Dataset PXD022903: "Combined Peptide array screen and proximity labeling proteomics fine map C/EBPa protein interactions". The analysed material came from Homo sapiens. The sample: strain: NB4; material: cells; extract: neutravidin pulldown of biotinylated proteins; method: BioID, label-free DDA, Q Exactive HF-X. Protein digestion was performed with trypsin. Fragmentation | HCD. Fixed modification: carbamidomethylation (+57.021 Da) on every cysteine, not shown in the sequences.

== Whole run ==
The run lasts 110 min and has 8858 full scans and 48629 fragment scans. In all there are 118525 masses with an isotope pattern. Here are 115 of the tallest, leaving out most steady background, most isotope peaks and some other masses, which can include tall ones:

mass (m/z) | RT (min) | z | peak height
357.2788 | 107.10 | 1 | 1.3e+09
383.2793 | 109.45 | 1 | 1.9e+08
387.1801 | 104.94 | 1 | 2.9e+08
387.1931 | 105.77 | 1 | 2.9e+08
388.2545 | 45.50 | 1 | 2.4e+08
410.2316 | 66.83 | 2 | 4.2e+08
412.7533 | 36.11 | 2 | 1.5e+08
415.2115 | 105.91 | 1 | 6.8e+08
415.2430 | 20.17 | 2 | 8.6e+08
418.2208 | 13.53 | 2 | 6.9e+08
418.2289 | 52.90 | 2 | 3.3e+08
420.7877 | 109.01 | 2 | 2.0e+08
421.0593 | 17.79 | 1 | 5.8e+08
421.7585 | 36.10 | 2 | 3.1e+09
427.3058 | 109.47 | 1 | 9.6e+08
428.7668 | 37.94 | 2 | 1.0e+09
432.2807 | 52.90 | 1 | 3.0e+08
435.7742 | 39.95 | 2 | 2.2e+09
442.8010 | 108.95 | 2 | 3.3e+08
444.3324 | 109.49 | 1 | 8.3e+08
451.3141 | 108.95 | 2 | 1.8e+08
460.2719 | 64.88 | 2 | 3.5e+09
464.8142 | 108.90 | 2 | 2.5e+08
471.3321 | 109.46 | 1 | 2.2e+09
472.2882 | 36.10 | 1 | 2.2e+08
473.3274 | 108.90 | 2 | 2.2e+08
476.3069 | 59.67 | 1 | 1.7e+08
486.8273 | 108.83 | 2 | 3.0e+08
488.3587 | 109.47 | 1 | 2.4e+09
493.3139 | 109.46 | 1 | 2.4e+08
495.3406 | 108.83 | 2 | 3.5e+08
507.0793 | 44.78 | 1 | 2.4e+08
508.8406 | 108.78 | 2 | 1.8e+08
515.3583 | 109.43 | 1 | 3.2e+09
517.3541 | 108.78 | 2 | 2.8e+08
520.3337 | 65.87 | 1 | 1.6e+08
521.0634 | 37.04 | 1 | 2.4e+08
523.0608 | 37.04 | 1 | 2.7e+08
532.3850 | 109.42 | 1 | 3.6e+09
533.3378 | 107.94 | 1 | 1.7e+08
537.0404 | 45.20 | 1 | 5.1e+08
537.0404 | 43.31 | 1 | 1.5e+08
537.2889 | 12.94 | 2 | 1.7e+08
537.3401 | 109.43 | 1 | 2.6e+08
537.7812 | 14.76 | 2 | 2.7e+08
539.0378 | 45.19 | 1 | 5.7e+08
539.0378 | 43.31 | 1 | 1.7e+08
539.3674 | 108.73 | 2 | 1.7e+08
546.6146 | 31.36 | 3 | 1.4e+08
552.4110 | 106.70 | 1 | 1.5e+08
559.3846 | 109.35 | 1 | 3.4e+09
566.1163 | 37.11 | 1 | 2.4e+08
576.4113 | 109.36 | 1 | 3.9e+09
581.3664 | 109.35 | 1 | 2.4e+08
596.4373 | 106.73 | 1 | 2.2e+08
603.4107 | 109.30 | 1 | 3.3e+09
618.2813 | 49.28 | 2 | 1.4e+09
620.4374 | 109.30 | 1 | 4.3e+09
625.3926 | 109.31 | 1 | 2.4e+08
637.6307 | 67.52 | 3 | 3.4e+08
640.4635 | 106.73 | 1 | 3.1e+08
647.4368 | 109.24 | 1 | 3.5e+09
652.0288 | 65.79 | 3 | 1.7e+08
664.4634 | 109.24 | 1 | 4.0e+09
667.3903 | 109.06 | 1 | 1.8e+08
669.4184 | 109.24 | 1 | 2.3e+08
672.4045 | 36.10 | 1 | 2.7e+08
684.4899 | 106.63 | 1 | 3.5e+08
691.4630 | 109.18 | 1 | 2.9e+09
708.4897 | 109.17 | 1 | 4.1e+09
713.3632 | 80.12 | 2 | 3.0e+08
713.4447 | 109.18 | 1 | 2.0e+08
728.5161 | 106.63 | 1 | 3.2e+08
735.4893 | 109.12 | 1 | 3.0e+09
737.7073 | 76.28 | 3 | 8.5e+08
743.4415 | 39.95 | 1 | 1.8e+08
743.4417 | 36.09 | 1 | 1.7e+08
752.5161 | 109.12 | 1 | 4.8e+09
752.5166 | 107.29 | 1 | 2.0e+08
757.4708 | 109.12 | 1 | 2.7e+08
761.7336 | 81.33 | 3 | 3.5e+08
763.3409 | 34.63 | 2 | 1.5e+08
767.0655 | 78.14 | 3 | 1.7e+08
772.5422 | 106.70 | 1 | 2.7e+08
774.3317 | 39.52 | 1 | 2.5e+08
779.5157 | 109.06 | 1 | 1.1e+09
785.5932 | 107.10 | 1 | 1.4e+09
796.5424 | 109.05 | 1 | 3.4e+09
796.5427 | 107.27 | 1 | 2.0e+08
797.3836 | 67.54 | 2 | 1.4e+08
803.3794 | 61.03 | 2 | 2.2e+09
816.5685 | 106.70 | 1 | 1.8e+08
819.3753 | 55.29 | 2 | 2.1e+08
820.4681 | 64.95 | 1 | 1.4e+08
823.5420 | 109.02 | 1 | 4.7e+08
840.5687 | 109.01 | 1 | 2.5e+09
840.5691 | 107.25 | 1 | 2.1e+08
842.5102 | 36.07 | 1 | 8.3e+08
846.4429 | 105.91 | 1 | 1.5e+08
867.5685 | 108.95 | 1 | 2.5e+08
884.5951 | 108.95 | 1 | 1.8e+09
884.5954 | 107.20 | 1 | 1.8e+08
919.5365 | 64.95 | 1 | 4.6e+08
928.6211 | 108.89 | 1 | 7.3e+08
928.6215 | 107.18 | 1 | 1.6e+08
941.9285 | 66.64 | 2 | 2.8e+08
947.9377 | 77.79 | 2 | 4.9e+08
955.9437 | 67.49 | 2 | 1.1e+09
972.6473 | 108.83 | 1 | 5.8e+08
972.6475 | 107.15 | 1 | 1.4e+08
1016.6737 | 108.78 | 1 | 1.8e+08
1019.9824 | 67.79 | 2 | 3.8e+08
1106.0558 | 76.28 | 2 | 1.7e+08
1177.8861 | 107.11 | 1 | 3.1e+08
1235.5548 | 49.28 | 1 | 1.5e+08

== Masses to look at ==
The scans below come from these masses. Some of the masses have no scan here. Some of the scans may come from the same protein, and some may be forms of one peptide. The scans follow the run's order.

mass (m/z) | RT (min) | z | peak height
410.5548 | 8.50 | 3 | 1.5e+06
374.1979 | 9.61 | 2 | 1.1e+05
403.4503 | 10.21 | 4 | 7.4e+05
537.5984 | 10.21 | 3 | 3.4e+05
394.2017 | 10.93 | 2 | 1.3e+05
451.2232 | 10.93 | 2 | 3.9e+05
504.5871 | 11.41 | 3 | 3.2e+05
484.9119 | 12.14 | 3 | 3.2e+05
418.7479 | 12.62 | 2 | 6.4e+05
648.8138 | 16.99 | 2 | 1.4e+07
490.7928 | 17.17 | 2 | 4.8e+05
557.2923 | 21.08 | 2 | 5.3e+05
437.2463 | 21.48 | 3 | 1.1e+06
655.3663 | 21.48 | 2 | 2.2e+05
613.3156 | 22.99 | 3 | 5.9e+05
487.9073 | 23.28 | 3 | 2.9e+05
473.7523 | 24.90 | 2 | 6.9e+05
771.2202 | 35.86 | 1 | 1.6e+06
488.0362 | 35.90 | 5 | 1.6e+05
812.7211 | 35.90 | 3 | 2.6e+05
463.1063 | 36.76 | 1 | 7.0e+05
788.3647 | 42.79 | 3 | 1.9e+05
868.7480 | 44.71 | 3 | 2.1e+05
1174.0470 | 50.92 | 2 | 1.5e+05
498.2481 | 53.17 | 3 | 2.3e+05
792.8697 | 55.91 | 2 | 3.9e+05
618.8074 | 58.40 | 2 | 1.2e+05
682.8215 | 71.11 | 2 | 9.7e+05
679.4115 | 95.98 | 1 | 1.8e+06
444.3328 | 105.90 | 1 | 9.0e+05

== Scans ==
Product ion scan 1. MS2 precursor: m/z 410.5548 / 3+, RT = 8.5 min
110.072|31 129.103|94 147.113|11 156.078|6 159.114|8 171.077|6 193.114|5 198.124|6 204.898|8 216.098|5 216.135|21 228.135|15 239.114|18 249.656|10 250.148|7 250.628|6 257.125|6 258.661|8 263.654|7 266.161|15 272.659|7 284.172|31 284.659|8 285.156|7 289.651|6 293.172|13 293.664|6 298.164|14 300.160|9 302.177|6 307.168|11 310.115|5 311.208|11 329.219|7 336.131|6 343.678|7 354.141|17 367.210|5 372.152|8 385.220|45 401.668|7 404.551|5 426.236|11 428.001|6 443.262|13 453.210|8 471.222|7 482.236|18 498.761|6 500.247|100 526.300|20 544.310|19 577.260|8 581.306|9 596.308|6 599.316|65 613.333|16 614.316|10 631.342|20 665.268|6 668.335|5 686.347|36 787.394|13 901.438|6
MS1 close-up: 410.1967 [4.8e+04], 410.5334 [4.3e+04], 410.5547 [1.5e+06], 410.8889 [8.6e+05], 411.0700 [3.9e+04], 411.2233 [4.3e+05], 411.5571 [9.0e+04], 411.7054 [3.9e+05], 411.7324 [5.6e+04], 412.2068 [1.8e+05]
Peaks accounted for:
* 110.072 = imm H
* 129.103 = y_1-H2O
* 147.113 = y_1
* 193.114 = y_3++
* 198.124 = b_2-H2O
* 216.098 = internal NT
* 216.135 = b_2
* 228.135 = internal LN
* 239.114 = internal TH
* 250.628 = y_4++
* 263.654 = b_5-H2O++
* 266.161 = y_2-H2O
* 272.659 = b_5++
* 284.172 = y_2
* 300.160 = y_5++
* 307.168 = b_6-H2O++
* 311.208 = b_3-H2O
* 329.219 = b_3
* 336.131 = internal DTH-H2O
* 343.678 = y_6++
* 354.141 = internal DTH
* 367.210 = y_3-H2O
* 385.220 = y_3
* 404.551 = p-H2O+++
* 426.236 = b_4-NH3
* 443.262 = b_4
* 453.210 = internal VDTH
* 482.236 = y_4-H2O
* 498.761 = y_9-H2O++
* 500.247 = y_4
* 526.300 = b_5-H2O
* 544.310 = b_5
* 581.306 = y_5-H2O
* 599.316 = y_5
* 613.333 = b_6-H2O
* 614.316 = b_6-NH3
* 631.342 = b_6
* 668.335 = y_6-H2O
* 686.347 = y_6
* 787.394 = y_7
* 901.438 = y_8
Peptide candidates:
1. SKLNTSVDTHK, 0.99

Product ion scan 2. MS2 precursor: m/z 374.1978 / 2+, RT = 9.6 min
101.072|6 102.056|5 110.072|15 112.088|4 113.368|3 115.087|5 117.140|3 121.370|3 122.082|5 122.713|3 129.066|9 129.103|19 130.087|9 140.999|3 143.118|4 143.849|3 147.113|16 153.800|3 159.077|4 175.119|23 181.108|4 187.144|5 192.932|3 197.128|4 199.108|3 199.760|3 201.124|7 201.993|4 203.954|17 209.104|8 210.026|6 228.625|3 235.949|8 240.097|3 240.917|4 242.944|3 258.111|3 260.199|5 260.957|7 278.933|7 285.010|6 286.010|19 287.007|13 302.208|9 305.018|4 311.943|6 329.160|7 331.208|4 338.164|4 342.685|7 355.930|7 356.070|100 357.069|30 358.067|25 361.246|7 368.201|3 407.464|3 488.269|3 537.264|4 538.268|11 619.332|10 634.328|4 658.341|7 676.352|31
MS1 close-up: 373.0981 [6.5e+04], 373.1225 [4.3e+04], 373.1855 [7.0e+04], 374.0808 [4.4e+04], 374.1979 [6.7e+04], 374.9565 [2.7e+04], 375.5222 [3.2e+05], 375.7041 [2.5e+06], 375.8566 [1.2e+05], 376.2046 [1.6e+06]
Peaks accounted for:
* 101.072 = a_2
* 102.056 = imm E
* 129.066 = b_2
* 129.103 = y_1-H2O
* 130.087 = y_1-NH3
* 147.113 = y_1
* 240.097 = b_3-H2O
* 258.111 = b_3
* 260.199 = y_2
* 361.246 = y_3
* 619.332 = y_5
* 658.341 = y_6-H2O
* 676.352 = y_6
Peptide candidates:
1. AGEETLK, 0.99

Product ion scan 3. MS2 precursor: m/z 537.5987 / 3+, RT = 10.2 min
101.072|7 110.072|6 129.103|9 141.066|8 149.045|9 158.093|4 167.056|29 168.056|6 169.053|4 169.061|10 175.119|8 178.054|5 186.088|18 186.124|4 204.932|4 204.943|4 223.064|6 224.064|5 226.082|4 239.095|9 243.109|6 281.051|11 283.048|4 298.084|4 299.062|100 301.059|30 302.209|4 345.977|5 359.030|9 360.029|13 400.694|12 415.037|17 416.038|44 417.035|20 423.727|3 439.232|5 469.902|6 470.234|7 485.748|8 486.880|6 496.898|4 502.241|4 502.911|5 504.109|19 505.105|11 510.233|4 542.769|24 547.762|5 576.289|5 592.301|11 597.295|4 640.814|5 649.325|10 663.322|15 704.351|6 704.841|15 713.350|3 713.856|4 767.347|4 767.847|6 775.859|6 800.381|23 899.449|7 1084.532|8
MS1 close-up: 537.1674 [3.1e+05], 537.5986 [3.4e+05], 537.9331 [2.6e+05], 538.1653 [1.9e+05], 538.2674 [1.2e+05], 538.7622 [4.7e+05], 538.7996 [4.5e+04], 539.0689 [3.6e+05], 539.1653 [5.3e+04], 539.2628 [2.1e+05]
Peaks accounted for:
* 101.072 = imm Q
* 110.072 = imm H
* 158.093 = a_2
* 169.061 = b_2-NH3
* 175.119 = y_1
* 186.088 = b_2
* 400.694 = y_6++
* 439.232 = y_3
* 485.748 = y_8++
* 510.233 = b_5-NH3
* 542.769 = y_9++
* 576.289 = y_4
* 592.301 = y_10++
* 640.814 = y_11-NH3++
* 649.325 = y_11++
* 663.322 = y_5
* 704.351 = y_12-H2O++
* 704.841 = y_12-NH3++
* 713.350 = y_12++
* 713.856 = y_12++ iso1
* 800.381 = y_6
* 899.449 = y_7
* 1084.532 = y_9
Peptide candidates:
1. ANQNVNAVHSHYTR, 0.99

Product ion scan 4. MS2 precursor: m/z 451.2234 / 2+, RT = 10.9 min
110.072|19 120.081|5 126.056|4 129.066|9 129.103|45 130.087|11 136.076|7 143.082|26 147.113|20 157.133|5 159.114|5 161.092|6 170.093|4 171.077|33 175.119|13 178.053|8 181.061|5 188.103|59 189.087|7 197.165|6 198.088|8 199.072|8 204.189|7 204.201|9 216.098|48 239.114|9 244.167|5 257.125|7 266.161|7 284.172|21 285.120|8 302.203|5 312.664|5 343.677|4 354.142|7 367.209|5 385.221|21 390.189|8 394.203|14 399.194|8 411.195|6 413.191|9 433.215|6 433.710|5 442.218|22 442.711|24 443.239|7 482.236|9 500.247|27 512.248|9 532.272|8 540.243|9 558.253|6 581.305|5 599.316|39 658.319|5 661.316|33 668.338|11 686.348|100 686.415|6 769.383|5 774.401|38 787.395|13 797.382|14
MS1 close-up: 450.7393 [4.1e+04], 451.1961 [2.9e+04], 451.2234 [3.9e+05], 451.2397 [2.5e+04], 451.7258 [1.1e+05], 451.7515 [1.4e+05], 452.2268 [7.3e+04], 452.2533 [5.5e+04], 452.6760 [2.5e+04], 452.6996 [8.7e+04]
Compared with scan 1, this peptide measures about 328.21 Da lighter. Recurring here: that scan's y_1, y_2, y_3, y_4, y_5, y_6, y_6++ and y_7. Shifted by that mass: scan 1's b_5 to 216.098 (b_2 here).
Peaks accounted for:
* 110.072 = imm H
* 129.103 = y_1-H2O
* 130.087 = y_1-NH3
* 147.113 = y_1
* 161.092 = internal TS-CO
* 171.077 = internal TS-H2O
* 188.103 = a_2
* 189.087 = internal TS
* 198.088 = b_2-H2O
* 199.072 = b_2-NH3
* 216.098 = b_2
* 239.114 = internal TH
* 266.161 = y_2-H2O
* 284.172 = y_2
* 285.120 = b_3-H2O
* 343.677 = y_6++
* 354.142 = internal DTH
* 367.209 = y_3-H2O
* 385.221 = y_3
* 394.203 = y_7++
* 442.218 = p-H2O++
* 442.711 = p-NH3++
* 482.236 = y_4-H2O
* 500.247 = y_4
* 581.305 = y_5-H2O
* 599.316 = y_5
* 668.338 = y_6-H2O
* 686.348 = y_6
* 769.383 = y_7-H2O
* 787.395 = y_7
Peptide candidates:
1. NTSVDTHK, 0.99

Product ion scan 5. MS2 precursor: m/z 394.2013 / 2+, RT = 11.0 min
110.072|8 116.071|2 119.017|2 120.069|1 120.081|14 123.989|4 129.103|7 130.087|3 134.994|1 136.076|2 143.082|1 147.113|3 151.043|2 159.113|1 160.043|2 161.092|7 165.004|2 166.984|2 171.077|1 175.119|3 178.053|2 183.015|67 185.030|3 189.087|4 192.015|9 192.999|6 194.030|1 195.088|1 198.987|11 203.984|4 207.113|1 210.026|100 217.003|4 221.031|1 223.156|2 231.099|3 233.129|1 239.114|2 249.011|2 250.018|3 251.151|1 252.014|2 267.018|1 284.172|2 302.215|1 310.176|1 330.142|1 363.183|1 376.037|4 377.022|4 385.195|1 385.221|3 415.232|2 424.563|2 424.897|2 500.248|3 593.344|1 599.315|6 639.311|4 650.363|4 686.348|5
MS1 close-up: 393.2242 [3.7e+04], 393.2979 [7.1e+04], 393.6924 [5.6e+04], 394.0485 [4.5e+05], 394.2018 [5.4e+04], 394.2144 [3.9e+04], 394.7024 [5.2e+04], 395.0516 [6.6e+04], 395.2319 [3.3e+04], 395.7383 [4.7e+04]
Against scan 4, this peptide measures about 114.04 Da lighter. The two peak together, so the shorter may have broken off the longer in the ion source. The peaks in common include scan 4's y_1, y_2, y_3, y_4, y_5 and y_6.
Peaks accounted for:
* 110.072 = imm H
* 129.103 = y_1-H2O
* 130.087 = y_1-NH3
* 147.113 = y_1
* 161.092 = a_2
* 171.077 = b_2-H2O
* 189.087 = b_2
* 284.172 = y_2
* 385.195 = p-H2O++
* 385.221 = y_3
* 500.248 = y_4
* 599.315 = y_5
* 686.348 = y_6
Peptide candidates:
1. TSVDTHK, 0.90

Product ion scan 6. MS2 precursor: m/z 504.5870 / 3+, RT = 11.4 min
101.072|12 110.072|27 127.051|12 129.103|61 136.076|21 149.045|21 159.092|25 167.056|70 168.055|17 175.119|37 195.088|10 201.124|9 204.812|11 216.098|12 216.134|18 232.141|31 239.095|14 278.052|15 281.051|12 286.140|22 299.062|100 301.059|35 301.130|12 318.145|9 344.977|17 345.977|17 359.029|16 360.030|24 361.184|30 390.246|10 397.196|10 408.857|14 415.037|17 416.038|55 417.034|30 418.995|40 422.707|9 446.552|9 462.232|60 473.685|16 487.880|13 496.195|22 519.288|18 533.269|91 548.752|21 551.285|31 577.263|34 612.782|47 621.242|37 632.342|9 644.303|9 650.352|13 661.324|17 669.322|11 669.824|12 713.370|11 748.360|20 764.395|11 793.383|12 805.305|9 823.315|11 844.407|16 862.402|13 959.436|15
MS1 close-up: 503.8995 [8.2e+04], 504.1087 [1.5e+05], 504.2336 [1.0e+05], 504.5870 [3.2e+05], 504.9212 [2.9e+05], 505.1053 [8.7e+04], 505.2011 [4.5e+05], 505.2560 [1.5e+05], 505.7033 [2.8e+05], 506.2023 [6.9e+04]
Peaks accounted for:
* 101.072 = imm Q
* 136.076 = imm Y
* 175.119 = y_1
* 216.134 = b_2
* 361.184 = y_3
* 462.232 = y_4
* 533.269 = y_5
* 551.285 = b_5
* 632.342 = b_6-H2O
* 644.303 = y_6-NH3
* 650.352 = b_6
* 661.324 = y_6
* 669.322 = b_13++
* 669.824 = b_13++ iso1
* 748.360 = y_7
* 764.395 = b_7
* 862.402 = y_8
Peptide candidates:
1. SKATYVNSQATGER, 0.99

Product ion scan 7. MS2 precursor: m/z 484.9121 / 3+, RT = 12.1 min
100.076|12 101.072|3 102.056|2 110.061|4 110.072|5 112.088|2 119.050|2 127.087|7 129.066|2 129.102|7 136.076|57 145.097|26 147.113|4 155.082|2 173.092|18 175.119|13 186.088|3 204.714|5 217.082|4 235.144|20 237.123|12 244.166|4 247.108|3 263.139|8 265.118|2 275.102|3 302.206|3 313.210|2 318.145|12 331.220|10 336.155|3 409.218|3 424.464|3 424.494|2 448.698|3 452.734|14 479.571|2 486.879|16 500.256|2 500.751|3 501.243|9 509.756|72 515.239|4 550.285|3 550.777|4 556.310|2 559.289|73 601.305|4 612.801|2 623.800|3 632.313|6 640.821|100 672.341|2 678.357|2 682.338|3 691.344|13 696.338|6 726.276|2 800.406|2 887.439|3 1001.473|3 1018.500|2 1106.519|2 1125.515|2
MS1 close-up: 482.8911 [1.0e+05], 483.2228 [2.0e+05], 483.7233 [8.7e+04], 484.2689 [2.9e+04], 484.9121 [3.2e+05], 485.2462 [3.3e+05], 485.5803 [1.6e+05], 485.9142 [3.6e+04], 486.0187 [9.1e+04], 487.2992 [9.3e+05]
Peaks accounted for:
* 101.072 = imm Q
* 102.056 = imm E
* 112.088 = imm R-NH3
* 136.076 = imm Y
* 145.097 = a_2
* 155.082 = b_2-H2O
* 173.092 = b_2
* 175.119 = y_1
* 235.144 = internal YV-CO
* 237.123 = internal TY-CO
* 247.108 = internal TY-H2O
* 263.139 = internal YV
* 265.118 = internal TY
* 313.210 = y_2-H2O
* 318.145 = b_3-H2O
* 331.220 = y_2
* 336.155 = b_3
* 409.218 = y_7++
* 452.734 = y_8++
* 500.256 = y_4-NH3
* 500.751 = y_9-H2O++
* 501.243 = y_9-NH3++
* 509.756 = y_9++
* 550.285 = y_10-H2O++
* 550.777 = y_10-NH3++
* 559.289 = y_10++
* 601.305 = y_5-NH3
* 632.313 = y_11-NH3++
* 640.821 = y_11++
* 672.341 = y_6-NH3
* 682.338 = y_12-H2O++
* 691.344 = y_12++
* 800.406 = y_7-NH3
* 887.439 = y_8-NH3
* 1001.473 = y_9-NH3
* 1018.500 = y_9
Peptide candidates:
1. ATYVNSQATGERR, 0.99

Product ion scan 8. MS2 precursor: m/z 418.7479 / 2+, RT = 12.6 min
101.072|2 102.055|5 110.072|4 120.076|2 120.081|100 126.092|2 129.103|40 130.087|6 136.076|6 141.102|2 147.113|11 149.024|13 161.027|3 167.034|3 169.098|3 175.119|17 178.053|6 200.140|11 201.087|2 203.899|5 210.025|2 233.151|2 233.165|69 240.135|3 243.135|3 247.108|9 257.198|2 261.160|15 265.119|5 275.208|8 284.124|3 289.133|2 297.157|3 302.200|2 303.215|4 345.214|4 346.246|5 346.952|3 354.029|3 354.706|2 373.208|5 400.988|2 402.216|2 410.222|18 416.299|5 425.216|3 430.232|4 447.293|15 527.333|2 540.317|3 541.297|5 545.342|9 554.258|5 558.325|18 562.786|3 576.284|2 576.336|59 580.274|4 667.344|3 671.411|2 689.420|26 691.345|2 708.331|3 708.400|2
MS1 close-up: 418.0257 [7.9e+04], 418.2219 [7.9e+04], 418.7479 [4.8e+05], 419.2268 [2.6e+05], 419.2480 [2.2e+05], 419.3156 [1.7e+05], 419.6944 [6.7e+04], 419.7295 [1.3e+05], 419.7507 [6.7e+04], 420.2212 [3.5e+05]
Peaks accounted for:
* 102.055 = imm E
* 120.081 = imm F
* 129.103 = y_1-H2O
* 130.087 = y_1-NH3
* 147.113 = y_1
* 200.140 = internal AK
* 233.165 = a_2
* 243.135 = internal LE
* 257.198 = y_2-H2O
* 261.160 = b_2
* 275.208 = y_2
* 345.214 = y_6++
* 346.246 = y_3
* 430.232 = internal ETAK
* 447.293 = y_4
* 558.325 = y_5-H2O
* 576.336 = y_5
* 671.411 = y_6-H2O
* 689.420 = y_6
Peptide candidates:
1. FLETAKK, 0.99

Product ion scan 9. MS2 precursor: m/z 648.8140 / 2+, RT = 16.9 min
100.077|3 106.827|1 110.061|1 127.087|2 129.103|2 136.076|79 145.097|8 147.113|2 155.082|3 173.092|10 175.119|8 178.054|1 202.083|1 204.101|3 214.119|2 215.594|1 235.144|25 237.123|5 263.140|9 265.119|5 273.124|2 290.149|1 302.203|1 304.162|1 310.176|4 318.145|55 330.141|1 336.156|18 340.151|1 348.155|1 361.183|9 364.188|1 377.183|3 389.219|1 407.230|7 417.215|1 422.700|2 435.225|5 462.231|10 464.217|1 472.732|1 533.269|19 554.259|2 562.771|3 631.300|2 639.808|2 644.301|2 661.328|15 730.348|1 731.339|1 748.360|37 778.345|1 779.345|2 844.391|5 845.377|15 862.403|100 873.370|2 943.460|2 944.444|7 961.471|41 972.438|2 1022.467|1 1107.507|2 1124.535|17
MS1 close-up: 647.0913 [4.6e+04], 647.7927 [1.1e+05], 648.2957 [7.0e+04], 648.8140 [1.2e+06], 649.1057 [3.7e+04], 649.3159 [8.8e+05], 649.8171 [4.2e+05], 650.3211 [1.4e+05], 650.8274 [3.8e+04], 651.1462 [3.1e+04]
Relative to scan 7, the neutral mass is about 156.10 Da lighter. Shared peaks include scan 7's b_2, b_3 and y_1. Moved by the same mass, divided by the ion's charge: scan 7's y_9 to 862.403 (y_8 here), y_11++ to 562.771 (y_10++ here).
Peaks accounted for:
* 136.076 = imm Y
* 145.097 = a_2
* 155.082 = b_2-H2O
* 173.092 = b_2
* 175.119 = y_1
* 202.083 = internal NS
* 214.119 = internal VN
* 235.144 = internal YV-CO
* 237.123 = internal TY-CO
* 263.140 = internal YV
* 265.119 = internal TY
* 304.162 = y_2
* 318.145 = b_3-H2O
* 330.141 = internal NSQ
* 336.156 = b_3
* 361.183 = y_3
* 364.188 = internal TYV
* 377.183 = internal YVN
* 407.230 = a_4
* 417.215 = b_4-H2O
* 422.700 = y_8-H2O++
* 435.225 = b_4
* 462.231 = y_4
* 464.217 = internal YVNS
* 533.269 = y_5
* 554.259 = y_10-NH3++
* 562.771 = y_10++
* 639.808 = p-H2O++
* 644.301 = y_6-NH3
* 661.328 = y_6
* 730.348 = y_7-H2O
* 731.339 = y_7-NH3
* 748.360 = y_7
* 844.391 = y_8-H2O
* 845.377 = y_8-NH3
* 862.403 = y_8
* 943.460 = y_9-H2O
* 944.444 = y_9-NH3
* 961.471 = y_9
* 1107.507 = y_10-NH3
* 1124.535 = y_10
Peptide candidates:
1. ATYVNSQATGER, 0.99

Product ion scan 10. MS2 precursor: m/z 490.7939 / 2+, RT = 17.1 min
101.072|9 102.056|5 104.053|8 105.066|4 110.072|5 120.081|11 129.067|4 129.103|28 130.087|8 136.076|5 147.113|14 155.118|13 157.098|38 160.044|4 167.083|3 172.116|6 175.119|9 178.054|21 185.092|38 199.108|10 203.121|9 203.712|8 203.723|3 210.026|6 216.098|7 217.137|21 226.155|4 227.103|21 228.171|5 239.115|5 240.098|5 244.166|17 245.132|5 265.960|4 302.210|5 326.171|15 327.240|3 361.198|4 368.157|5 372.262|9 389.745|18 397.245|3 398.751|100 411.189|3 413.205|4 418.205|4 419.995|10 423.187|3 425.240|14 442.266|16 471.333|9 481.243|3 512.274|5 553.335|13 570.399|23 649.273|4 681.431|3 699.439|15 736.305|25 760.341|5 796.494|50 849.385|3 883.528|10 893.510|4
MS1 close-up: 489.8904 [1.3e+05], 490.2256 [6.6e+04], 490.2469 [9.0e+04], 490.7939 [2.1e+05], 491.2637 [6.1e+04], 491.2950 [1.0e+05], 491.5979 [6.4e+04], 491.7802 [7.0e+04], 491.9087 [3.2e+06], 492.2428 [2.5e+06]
Peaks accounted for:
* 102.056 = imm E
* 129.103 = y_1-H2O
* 130.087 = y_1-NH3
* 147.113 = y_1
* 157.098 = a_2
* 167.083 = b_2-H2O
* 185.092 = b_2
* 199.108 = internal PE-CO
* 226.155 = y_2-H2O
* 227.103 = internal PE
* 228.171 = internal VK
* 244.166 = y_2
* 326.171 = internal PEV
* 327.240 = internal VVK
* 372.262 = y_3
* 389.745 = y_7-H2O++
* 398.751 = y_7++
* 411.189 = b_4
* 413.205 = internal SPEV
* 425.240 = internal PEVV
* 442.266 = y_8++
* 471.333 = y_4
* 553.335 = internal PEVVK
* 570.399 = y_5
* 681.431 = y_6-H2O
* 699.439 = y_6
* 796.494 = y_7
* 883.528 = y_8
Peptide candidates:
1. PSPEVVKPK, 0.99

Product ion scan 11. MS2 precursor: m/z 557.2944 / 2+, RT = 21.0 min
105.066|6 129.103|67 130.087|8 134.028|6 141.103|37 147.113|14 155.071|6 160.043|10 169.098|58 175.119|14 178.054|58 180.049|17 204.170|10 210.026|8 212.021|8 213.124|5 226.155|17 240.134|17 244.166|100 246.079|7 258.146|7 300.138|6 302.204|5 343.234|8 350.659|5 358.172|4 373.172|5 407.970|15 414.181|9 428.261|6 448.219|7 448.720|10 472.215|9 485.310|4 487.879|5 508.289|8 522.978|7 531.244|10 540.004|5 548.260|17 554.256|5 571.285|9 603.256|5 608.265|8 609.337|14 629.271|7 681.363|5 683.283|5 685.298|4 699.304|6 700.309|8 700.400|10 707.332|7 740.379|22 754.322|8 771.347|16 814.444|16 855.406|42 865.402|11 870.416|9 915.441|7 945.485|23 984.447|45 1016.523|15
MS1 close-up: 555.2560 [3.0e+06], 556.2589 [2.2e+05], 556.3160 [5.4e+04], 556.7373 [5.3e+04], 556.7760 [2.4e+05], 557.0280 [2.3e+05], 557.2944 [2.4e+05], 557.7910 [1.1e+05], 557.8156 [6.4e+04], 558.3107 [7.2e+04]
Peaks accounted for:
* 129.103 = y_1-H2O
* 130.087 = y_1-NH3
* 141.103 = a_2
* 147.113 = y_1
* 169.098 = b_2
* 226.155 = y_2-H2O
* 244.166 = y_2
* 300.138 = b_3
* 343.234 = y_3
* 358.172 = internal SQAA
* 414.181 = b_4
* 485.310 = y_5
* 629.271 = b_6
* 683.283 = b_7-NH3
* 700.309 = b_7
* 700.400 = y_7
* 754.322 = b_8-NH3
* 771.347 = b_8
* 814.444 = y_8
* 870.416 = b_9
* 945.485 = y_9
* 1016.523 = y_10
Peptide candidates:
1. PAMNSQAAVPK, 0.90

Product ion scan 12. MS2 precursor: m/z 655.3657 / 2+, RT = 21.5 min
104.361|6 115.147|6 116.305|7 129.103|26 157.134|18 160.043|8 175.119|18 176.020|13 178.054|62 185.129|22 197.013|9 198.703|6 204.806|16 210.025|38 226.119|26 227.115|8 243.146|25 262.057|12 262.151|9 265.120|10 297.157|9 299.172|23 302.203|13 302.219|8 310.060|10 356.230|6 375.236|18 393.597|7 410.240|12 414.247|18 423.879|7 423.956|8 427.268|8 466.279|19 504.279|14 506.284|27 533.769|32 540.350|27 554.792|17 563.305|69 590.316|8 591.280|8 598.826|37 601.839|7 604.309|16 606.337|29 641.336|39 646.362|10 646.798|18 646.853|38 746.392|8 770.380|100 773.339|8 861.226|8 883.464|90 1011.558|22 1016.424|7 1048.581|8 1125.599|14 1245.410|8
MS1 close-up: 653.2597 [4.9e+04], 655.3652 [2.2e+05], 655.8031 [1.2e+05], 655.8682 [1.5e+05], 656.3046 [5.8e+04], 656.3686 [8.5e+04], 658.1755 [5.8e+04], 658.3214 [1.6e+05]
Peaks accounted for:
* 157.134 = a_2
* 175.119 = y_1
* 185.129 = b_2
* 243.146 = internal NK
* 262.151 = y_2
* 299.172 = b_3
* 356.230 = internal NKI
* 375.236 = y_3
* 410.240 = b_4-NH3
* 427.268 = b_4
* 504.279 = y_4
* 506.284 = y_8++
* 540.350 = b_5
* 554.792 = y_9-NH3++
* 563.305 = y_9++
* 590.316 = y_10-NH3++
* 598.826 = y_10++
* 641.336 = y_5
* 646.362 = p-H2O++
* 646.853 = p-NH3++
* 770.380 = y_6
* 883.464 = y_7
* 1011.558 = y_8
* 1048.581 = b_9
* 1125.599 = y_9
Peptide candidates:
1. LANKIEHELSR, 0.99

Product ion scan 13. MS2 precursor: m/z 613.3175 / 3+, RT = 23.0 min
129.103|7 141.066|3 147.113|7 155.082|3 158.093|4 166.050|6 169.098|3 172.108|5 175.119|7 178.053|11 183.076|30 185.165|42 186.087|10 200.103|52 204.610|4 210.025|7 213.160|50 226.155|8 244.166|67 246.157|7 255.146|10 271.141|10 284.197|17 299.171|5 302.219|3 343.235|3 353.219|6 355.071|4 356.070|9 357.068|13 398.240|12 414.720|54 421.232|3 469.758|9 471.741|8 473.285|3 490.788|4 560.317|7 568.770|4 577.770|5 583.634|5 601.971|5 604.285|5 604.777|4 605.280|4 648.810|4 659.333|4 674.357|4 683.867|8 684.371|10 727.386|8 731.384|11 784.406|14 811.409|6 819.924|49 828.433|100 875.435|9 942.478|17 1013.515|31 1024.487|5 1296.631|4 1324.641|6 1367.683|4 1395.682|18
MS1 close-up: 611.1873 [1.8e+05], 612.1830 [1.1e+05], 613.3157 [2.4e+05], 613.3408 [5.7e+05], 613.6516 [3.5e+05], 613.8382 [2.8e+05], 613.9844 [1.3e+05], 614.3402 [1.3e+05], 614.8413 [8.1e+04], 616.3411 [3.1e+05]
Against scan 11, the neutral mass is about 724.36 Da heavier. Shared peaks include that scan's y_1, y_2 and y_3.
Peaks accounted for:
* 129.103 = y_1-H2O
* 147.113 = y_1
* 172.108 = a_2
* 183.076 = b_2-NH3
* 200.103 = b_2
* 226.155 = y_2-H2O
* 244.166 = y_2
* 271.141 = b_3
* 343.235 = y_3
* 604.285 = b_12-H2O++
* 604.777 = b_12-NH3++
* 605.280 = b_12-NH3++ iso1
* 683.867 = y_13++
* 684.371 = y_13++ iso1
* 727.386 = y_14++
* 784.406 = y_15++
* 811.409 = y_16-NH3++
* 819.924 = y_16++
Peptide candidates:
1. AQANSPRPAMNSQAAVPK, 0.90
Probable second peptide in the scan: VLANPGNSQVAR (2+), giving y_1 175.119, b_2 213.160, y_2 246.157, b_3 284.197, b_4 398.240, y_4 473.285, y_5 560.317, y_6 674.357, y_7 731.384, y_8 828.433, y_9 942.478, y_10 1013.515

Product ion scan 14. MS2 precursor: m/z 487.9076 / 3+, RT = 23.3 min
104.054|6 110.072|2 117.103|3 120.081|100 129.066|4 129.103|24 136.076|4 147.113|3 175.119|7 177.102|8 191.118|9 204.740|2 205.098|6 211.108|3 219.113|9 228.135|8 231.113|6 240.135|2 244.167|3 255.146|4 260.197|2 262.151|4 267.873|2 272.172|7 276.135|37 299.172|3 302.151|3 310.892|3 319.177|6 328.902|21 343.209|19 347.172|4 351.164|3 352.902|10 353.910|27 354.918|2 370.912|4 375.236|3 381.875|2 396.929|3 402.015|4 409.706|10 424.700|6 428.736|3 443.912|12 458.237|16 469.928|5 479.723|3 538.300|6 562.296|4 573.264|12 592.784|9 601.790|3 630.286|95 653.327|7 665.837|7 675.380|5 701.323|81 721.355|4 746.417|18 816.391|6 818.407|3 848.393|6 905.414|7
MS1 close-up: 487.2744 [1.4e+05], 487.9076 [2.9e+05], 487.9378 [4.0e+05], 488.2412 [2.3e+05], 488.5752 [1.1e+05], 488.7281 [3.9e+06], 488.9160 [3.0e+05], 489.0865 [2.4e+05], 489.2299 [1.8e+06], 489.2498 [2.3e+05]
Peaks accounted for:
* 104.054 = imm M
* 136.076 = imm Y
* 175.119 = y_1
* 262.151 = y_2
* 375.236 = y_3
* 538.300 = y_4
* 592.784 = y_9-H2O++
* 601.790 = y_9++
* 653.327 = y_5
* 665.837 = y_10++
* 816.391 = y_6
Peptide candidates:
1. MKEEKYDYISR, 0.90
Probable second peptide in the scan: VQAINVSSR (2+), giving b_2 228.135, b_3 299.172, y_5 562.296, y_6 675.380, y_7 746.417

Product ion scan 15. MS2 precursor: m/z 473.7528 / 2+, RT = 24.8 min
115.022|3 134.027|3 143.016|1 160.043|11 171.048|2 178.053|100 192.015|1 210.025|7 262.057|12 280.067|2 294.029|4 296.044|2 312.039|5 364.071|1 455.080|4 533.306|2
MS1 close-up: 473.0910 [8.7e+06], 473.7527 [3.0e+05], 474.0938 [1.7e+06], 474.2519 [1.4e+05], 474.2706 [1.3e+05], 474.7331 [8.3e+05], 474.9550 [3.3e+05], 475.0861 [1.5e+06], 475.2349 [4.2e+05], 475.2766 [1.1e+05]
Peaks accounted for:
* 533.306 = y_5
Peptide candidates:
1. GENIGITSR, 0.60

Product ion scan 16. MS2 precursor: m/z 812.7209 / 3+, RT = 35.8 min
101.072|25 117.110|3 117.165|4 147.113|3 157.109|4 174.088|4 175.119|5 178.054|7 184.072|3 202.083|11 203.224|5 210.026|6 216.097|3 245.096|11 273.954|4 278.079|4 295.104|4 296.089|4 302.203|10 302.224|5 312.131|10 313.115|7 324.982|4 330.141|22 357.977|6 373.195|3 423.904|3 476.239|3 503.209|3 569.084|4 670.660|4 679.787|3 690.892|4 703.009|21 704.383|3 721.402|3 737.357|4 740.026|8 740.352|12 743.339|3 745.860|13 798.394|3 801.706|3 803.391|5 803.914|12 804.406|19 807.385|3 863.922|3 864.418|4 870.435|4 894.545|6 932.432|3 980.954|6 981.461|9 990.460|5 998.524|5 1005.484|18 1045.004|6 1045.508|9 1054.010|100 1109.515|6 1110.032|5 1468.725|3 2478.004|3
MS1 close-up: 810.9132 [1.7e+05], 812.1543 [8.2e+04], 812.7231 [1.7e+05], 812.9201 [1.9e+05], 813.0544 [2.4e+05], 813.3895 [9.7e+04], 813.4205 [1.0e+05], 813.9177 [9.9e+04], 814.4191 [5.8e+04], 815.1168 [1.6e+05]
Peaks accounted for:
* 101.072 = imm Q
* 147.113 = y_1
* 174.088 = a_2
* 184.072 = b_2-H2O
* 202.083 = b_2
* 216.097 = internal SQ
* 312.131 = b_3-H2O
* 313.115 = b_3-NH3
* 330.141 = b_3
* 476.239 = y_4
* 703.009 = y_17+++
* 863.922 = y_14++
* 864.418 = y_14++ iso1
* 870.435 = y_7
* 980.954 = b_16++
* 981.461 = b_16++ iso1
* 998.524 = y_8
* 1005.484 = y_16++
* 1045.004 = y_17-H2O++
* 1045.508 = y_17-NH3++
* 1054.010 = y_17++
* 1109.515 = y_18-NH3++
Peptide candidates:
1. NSQPPWDQIQEDKKHEEAEK, 0.90

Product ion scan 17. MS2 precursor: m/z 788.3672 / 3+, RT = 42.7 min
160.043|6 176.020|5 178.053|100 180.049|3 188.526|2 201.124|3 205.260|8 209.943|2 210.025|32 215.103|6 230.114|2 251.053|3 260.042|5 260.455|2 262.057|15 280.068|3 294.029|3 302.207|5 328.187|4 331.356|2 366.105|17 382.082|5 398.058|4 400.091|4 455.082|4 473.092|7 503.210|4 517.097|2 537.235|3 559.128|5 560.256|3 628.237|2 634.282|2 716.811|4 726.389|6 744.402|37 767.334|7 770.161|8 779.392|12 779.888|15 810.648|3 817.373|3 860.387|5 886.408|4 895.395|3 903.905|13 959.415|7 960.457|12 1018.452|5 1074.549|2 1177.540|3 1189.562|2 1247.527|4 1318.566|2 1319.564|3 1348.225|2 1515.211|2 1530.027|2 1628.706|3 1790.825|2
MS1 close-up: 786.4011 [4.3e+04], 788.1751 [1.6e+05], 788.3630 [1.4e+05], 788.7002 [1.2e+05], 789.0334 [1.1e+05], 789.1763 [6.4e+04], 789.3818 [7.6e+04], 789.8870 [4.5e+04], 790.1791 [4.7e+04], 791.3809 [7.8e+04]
Peaks accounted for:
* 215.103 = b_2
* 328.187 = b_3
* 537.235 = y_4
* 716.811 = y_13++
* 767.334 = y_14++
* 860.387 = y_16++
* 895.395 = y_17-NH3++
* 903.905 = y_17++
* 959.415 = y_18-NH3++
* 1018.452 = y_19++
* 1247.527 = y_11
* 1318.566 = y_12
* 1319.564 = y_12 iso1
Peptide candidates:
1. VDLTQSSVTNASSGNDHLNM(+15.99)EK, 0.90

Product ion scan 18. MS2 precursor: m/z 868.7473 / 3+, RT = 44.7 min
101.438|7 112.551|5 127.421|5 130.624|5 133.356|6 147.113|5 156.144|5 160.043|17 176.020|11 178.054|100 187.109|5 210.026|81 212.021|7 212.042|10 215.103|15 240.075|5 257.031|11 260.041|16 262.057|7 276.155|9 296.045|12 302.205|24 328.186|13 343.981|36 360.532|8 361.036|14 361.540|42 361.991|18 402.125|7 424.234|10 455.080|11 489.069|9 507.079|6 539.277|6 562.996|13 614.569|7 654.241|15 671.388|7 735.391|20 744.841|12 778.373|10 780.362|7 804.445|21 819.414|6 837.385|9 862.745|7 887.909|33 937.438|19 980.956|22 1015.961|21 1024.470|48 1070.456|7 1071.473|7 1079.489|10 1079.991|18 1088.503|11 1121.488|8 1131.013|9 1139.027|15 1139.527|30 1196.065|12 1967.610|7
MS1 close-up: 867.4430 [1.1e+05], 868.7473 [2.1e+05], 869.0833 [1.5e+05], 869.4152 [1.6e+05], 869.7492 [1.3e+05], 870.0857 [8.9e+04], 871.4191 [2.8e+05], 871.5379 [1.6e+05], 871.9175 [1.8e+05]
Against scan 17, this peptide measures about 241.14 Da heavier. Recurring here: scan 17's b_2 and b_3. Shifted by that mass, divided by the ion's charge: that scan's y_4 to 778.373 (y_6 here), y_13++ to 837.385 (y_15++ here), y_14++ to 887.909 (y_16++ here), y_16++ to 980.956 (y_18++ here), y_17++ to 1024.470 (y_19++ here).
Peaks accounted for:
* 147.113 = y_1
* 187.109 = a_2
* 215.103 = b_2
* 276.155 = y_2
* 328.186 = b_3
* 539.277 = b_5-H2O
* 744.841 = y_13++
* 778.373 = y_6
* 780.362 = y_14++
* 837.385 = y_15++
* 862.745 = p-H2O+++
* 887.909 = y_16++
* 937.438 = y_17++
* 980.956 = y_18++
* 1015.961 = y_19-NH3++
* 1024.470 = y_19++
* 1079.489 = y_20-H2O++
* 1079.991 = y_20-NH3++
* 1088.503 = y_20++
* 1139.027 = y_21++
* 1139.527 = y_21++ iso1
Peptide candidates:
1. VDLTQSSVTNASSGNDHLNMEKEK, 0.99

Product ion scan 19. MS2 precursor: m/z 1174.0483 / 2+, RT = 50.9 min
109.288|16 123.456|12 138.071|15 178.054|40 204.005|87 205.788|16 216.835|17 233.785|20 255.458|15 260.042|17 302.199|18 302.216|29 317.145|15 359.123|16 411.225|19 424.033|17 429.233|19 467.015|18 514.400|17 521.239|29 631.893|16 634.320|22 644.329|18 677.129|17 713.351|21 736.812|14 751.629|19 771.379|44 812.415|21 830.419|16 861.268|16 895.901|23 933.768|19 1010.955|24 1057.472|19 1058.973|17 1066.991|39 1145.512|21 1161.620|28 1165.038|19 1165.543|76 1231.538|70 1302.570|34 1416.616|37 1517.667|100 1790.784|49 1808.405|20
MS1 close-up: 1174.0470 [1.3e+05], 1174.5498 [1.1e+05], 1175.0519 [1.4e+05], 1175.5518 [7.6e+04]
Relative to scan 17, the neutral mass is about 16.00 Da lighter. Shifted by that mass, divided by the ion's charge: scan 17's y_4 to 521.239, y_11 to 1231.538, y_12 to 1302.570, y_17++ to 895.901.
Peaks accounted for:
* 317.145 = internal TQS
* 411.225 = b_4-H2O
* 429.233 = b_4
* 521.239 = y_4
* 634.320 = y_5
* 644.329 = b_6
* 713.351 = b_7-H2O
* 771.379 = y_6
* 812.415 = b_8-H2O
* 830.419 = b_8
* 895.901 = y_17++
* 1057.472 = y_9
* 1066.991 = y_20++
* 1165.038 = p-H2O++
* 1165.543 = p-NH3++
* 1231.538 = y_11
* 1302.570 = y_12
* 1416.616 = y_13
* 1517.667 = y_14
* 1790.784 = y_17
Peptide candidates:
1. VDLTQSSVTNASSGNDHLNMEK, 0.99

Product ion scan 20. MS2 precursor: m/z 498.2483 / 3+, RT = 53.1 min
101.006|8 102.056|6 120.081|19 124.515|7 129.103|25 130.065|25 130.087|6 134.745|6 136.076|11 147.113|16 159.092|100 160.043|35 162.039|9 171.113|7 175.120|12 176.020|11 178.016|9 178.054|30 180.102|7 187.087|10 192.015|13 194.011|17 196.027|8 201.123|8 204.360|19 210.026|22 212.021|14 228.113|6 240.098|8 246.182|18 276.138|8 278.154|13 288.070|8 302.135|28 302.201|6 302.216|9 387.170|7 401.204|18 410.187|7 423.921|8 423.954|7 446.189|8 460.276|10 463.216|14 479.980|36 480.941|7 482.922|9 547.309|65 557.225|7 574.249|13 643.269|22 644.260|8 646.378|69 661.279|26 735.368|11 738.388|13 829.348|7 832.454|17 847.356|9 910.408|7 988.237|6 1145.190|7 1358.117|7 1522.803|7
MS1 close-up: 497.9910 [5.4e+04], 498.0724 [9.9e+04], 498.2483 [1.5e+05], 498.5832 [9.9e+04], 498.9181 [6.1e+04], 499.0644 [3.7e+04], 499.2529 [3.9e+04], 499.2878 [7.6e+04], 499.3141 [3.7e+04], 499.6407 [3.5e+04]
Peaks accounted for:
* 129.103 = y_1-H2O
* 130.087 = y_1-NH3
* 147.113 = y_1
* 159.092 = imm W
* 246.182 = y_2
* 302.135 = internal VSD
* 401.204 = internal VSDV
* 446.189 = b_4
* 460.276 = y_4
* 547.309 = y_5
* 557.225 = b_5-NH3
* 574.249 = b_5
* 643.269 = b_6-H2O
* 646.378 = y_6
* 661.279 = b_6
* 829.348 = b_7-H2O
* 832.454 = y_7
* 847.356 = b_7
Peptide candidates:
1. KDSDQSWVSDVVK, 0.99

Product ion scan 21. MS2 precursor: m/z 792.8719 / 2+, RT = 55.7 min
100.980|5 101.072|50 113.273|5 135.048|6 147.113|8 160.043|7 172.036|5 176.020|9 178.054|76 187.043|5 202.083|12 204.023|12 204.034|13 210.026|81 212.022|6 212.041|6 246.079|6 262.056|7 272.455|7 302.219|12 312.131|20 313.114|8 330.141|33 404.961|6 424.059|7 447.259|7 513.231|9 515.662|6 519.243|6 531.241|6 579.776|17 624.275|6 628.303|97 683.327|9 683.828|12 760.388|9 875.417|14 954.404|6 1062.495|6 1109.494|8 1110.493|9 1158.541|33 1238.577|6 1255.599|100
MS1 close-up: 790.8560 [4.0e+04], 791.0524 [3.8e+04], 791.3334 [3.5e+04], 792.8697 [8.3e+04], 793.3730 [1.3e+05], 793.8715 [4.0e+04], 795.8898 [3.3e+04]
Against scan 16, this peptide measures about 851.41 Da lighter. Shared peaks include scan 16's b_2, b_3 and y_1. Moved by the same mass, divided by the ion's charge: scan 16's y_16++ to 579.776 (y_9++ here), y_17++ to 628.303 (y_10++ here).
Peaks accounted for:
* 101.072 = imm Q
* 147.113 = y_1
* 202.083 = b_2
* 312.131 = b_3-H2O
* 313.114 = b_3-NH3
* 330.141 = b_3
* 519.243 = y_4
* 579.776 = y_9++
* 624.275 = internal PPWDQ
* 628.303 = y_10++
* 683.327 = y_11-H2O++
* 683.828 = y_11-H2O++ iso1
* 760.388 = y_6
* 875.417 = y_7
* 1158.541 = y_9
* 1238.577 = y_10-NH3
* 1255.599 = y_10
Peptide candidates:
1. NSQPPWDQIQEDK, 0.99

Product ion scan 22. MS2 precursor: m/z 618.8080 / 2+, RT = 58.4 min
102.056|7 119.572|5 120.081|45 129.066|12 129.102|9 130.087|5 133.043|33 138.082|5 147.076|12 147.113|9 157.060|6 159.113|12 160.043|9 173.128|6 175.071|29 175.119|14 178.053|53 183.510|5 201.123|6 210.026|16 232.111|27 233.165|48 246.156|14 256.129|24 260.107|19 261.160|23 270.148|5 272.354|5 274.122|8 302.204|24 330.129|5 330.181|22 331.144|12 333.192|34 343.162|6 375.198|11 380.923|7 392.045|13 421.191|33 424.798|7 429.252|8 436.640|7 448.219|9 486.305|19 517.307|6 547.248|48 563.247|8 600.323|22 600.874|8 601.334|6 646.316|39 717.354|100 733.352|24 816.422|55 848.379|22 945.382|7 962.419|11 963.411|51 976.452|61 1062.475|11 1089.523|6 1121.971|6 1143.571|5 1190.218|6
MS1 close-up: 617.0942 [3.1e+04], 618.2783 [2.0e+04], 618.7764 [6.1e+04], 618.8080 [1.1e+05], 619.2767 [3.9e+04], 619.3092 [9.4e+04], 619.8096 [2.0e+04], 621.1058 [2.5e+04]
Peaks accounted for:
* 102.056 = imm E
* 120.081 = imm F
* 133.043 = imm C(cam)
* 175.119 = y_1
* 232.111 = internal CV-CO
* 233.165 = a_2
* 246.156 = y_2
* 260.107 = internal CV
* 261.160 = b_2
* 274.122 = internal LC
* 331.144 = internal CVA
* 343.162 = internal AVGD
* 375.198 = y_3
* 421.191 = b_3
* 547.248 = y_5
* 646.316 = y_6
* 717.354 = y_7
* 816.422 = y_8
* 976.452 = y_9
Peptide candidates:
1. FLCVAVGDEAR, 0.99

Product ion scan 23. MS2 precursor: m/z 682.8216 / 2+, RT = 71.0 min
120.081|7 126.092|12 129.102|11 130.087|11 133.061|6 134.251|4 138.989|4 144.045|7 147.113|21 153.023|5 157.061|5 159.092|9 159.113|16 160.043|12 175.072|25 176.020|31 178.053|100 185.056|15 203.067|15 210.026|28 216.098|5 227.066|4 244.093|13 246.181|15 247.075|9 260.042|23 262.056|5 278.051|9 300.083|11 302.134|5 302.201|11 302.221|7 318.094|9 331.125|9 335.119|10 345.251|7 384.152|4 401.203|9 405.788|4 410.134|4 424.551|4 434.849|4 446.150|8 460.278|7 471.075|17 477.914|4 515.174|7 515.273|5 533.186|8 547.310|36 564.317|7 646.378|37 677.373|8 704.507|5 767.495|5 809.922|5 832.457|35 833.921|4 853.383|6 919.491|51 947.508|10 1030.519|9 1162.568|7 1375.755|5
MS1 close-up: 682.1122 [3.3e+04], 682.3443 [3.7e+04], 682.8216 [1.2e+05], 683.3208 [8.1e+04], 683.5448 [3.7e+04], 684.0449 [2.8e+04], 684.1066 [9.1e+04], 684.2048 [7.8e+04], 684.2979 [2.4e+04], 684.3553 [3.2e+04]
Relative to scan 20, this peptide measures about 128.09 Da lighter. The peaks in common include that scan's y_1, y_2, y_4, y_5, y_6 and y_7. Shifted by that mass: scan 20's b_4 to 318.094 (b_3 here), b_5 to 446.150 (b_4 here), b_6 to 533.186 (b_5 here).
Peaks accounted for:
* 129.102 = y_1-H2O
* 130.087 = y_1-NH3
* 147.113 = y_1
* 159.092 = imm W
* 175.072 = a_2
* 185.056 = b_2-H2O
* 203.067 = b_2
* 216.098 = internal QS
* 244.093 = internal DQ
* 246.181 = y_2
* 300.083 = b_3-H2O
* 302.134 = internal VSD
* 318.094 = b_3
* 331.125 = internal SDQ
* 345.251 = y_3
* 401.203 = internal VSDV
* 446.150 = b_4
* 460.278 = y_4
* 515.174 = b_5-H2O
* 515.273 = y_9-H2O++
* 533.186 = b_5
* 547.310 = y_5
* 646.378 = y_6
* 832.457 = y_7
* 919.491 = y_8
* 1030.519 = y_9-NH3
* 1162.568 = y_10
Peptide candidates:
1. DSDQSWVSDVVK, 0.99

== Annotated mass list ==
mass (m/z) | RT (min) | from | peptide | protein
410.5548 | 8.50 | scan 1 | SKLNTSVDTHK | JMJD1C
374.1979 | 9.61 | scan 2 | AGEETLK | JMJD1C
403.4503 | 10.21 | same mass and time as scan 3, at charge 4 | ANQNVNAVHSHYTR | JMJD1C
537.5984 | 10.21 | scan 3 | ANQNVNAVHSHYTR | JMJD1C
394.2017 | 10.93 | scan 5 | TSVDTHK | JMJD1C
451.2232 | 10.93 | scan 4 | NTSVDTHK | JMJD1C
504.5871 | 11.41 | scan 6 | SKATYVNSQATGER | JMJD1C
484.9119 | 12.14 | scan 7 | ATYVNSQATGERR | JMJD1C
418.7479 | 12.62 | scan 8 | FLETAKK | JMJD1C
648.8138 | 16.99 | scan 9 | ATYVNSQATGER | JMJD1C
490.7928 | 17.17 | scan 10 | PSPEVVKPK | JMJD1C
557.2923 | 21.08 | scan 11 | PAMNSQAAVPK | JMJD1C
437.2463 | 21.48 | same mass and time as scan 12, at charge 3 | LANKIEHELSR | JMJD1C
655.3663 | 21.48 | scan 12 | LANKIEHELSR | JMJD1C
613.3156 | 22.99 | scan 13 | AQANSPRPAMNSQAAVPK | JMJD1C
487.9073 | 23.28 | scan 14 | MKEEKYDYISR | JMJD1C
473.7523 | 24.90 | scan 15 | GENIGITSR (uncertain) | JMJD1C, if the peptide is right
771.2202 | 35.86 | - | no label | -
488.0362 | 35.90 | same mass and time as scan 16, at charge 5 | NSQPPWDQIQEDKKHEEAEK | JMJD1C
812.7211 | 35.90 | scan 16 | NSQPPWDQIQEDKKHEEAEK | JMJD1C
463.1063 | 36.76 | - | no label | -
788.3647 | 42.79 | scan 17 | VDLTQSSVTNASSGNDHLNM(+15.99)EK | JMJD1C
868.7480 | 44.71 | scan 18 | VDLTQSSVTNASSGNDHLNMEKEK | JMJD1C
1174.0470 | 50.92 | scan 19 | VDLTQSSVTNASSGNDHLNMEK | JMJD1C
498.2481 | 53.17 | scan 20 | KDSDQSWVSDVVK | JMJD1C
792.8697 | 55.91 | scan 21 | NSQPPWDQIQEDK | JMJD1C
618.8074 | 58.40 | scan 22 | FLCVAVGDEAR | JMJD1C
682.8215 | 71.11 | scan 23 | DSDQSWVSDVVK | JMJD1C
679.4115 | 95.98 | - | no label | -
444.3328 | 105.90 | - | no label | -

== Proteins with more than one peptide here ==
- Scans 1, 2, 3, 4, 5, 6, 7, 8, 9, 10, 11, 12, 13, 14, 16, 17, 18, 19, 20, 21, 22 and 23: 21 peptides of Probable JmjC domain-containing histone demethylation protein 2C (JMJD1C, Q15652). These scans cover residues 14-24, 266-297, 327-337, 422-448, 553-595, 625-635, 640-648 and 658-683 of its 2540 residues. Scan 15 may belong here too.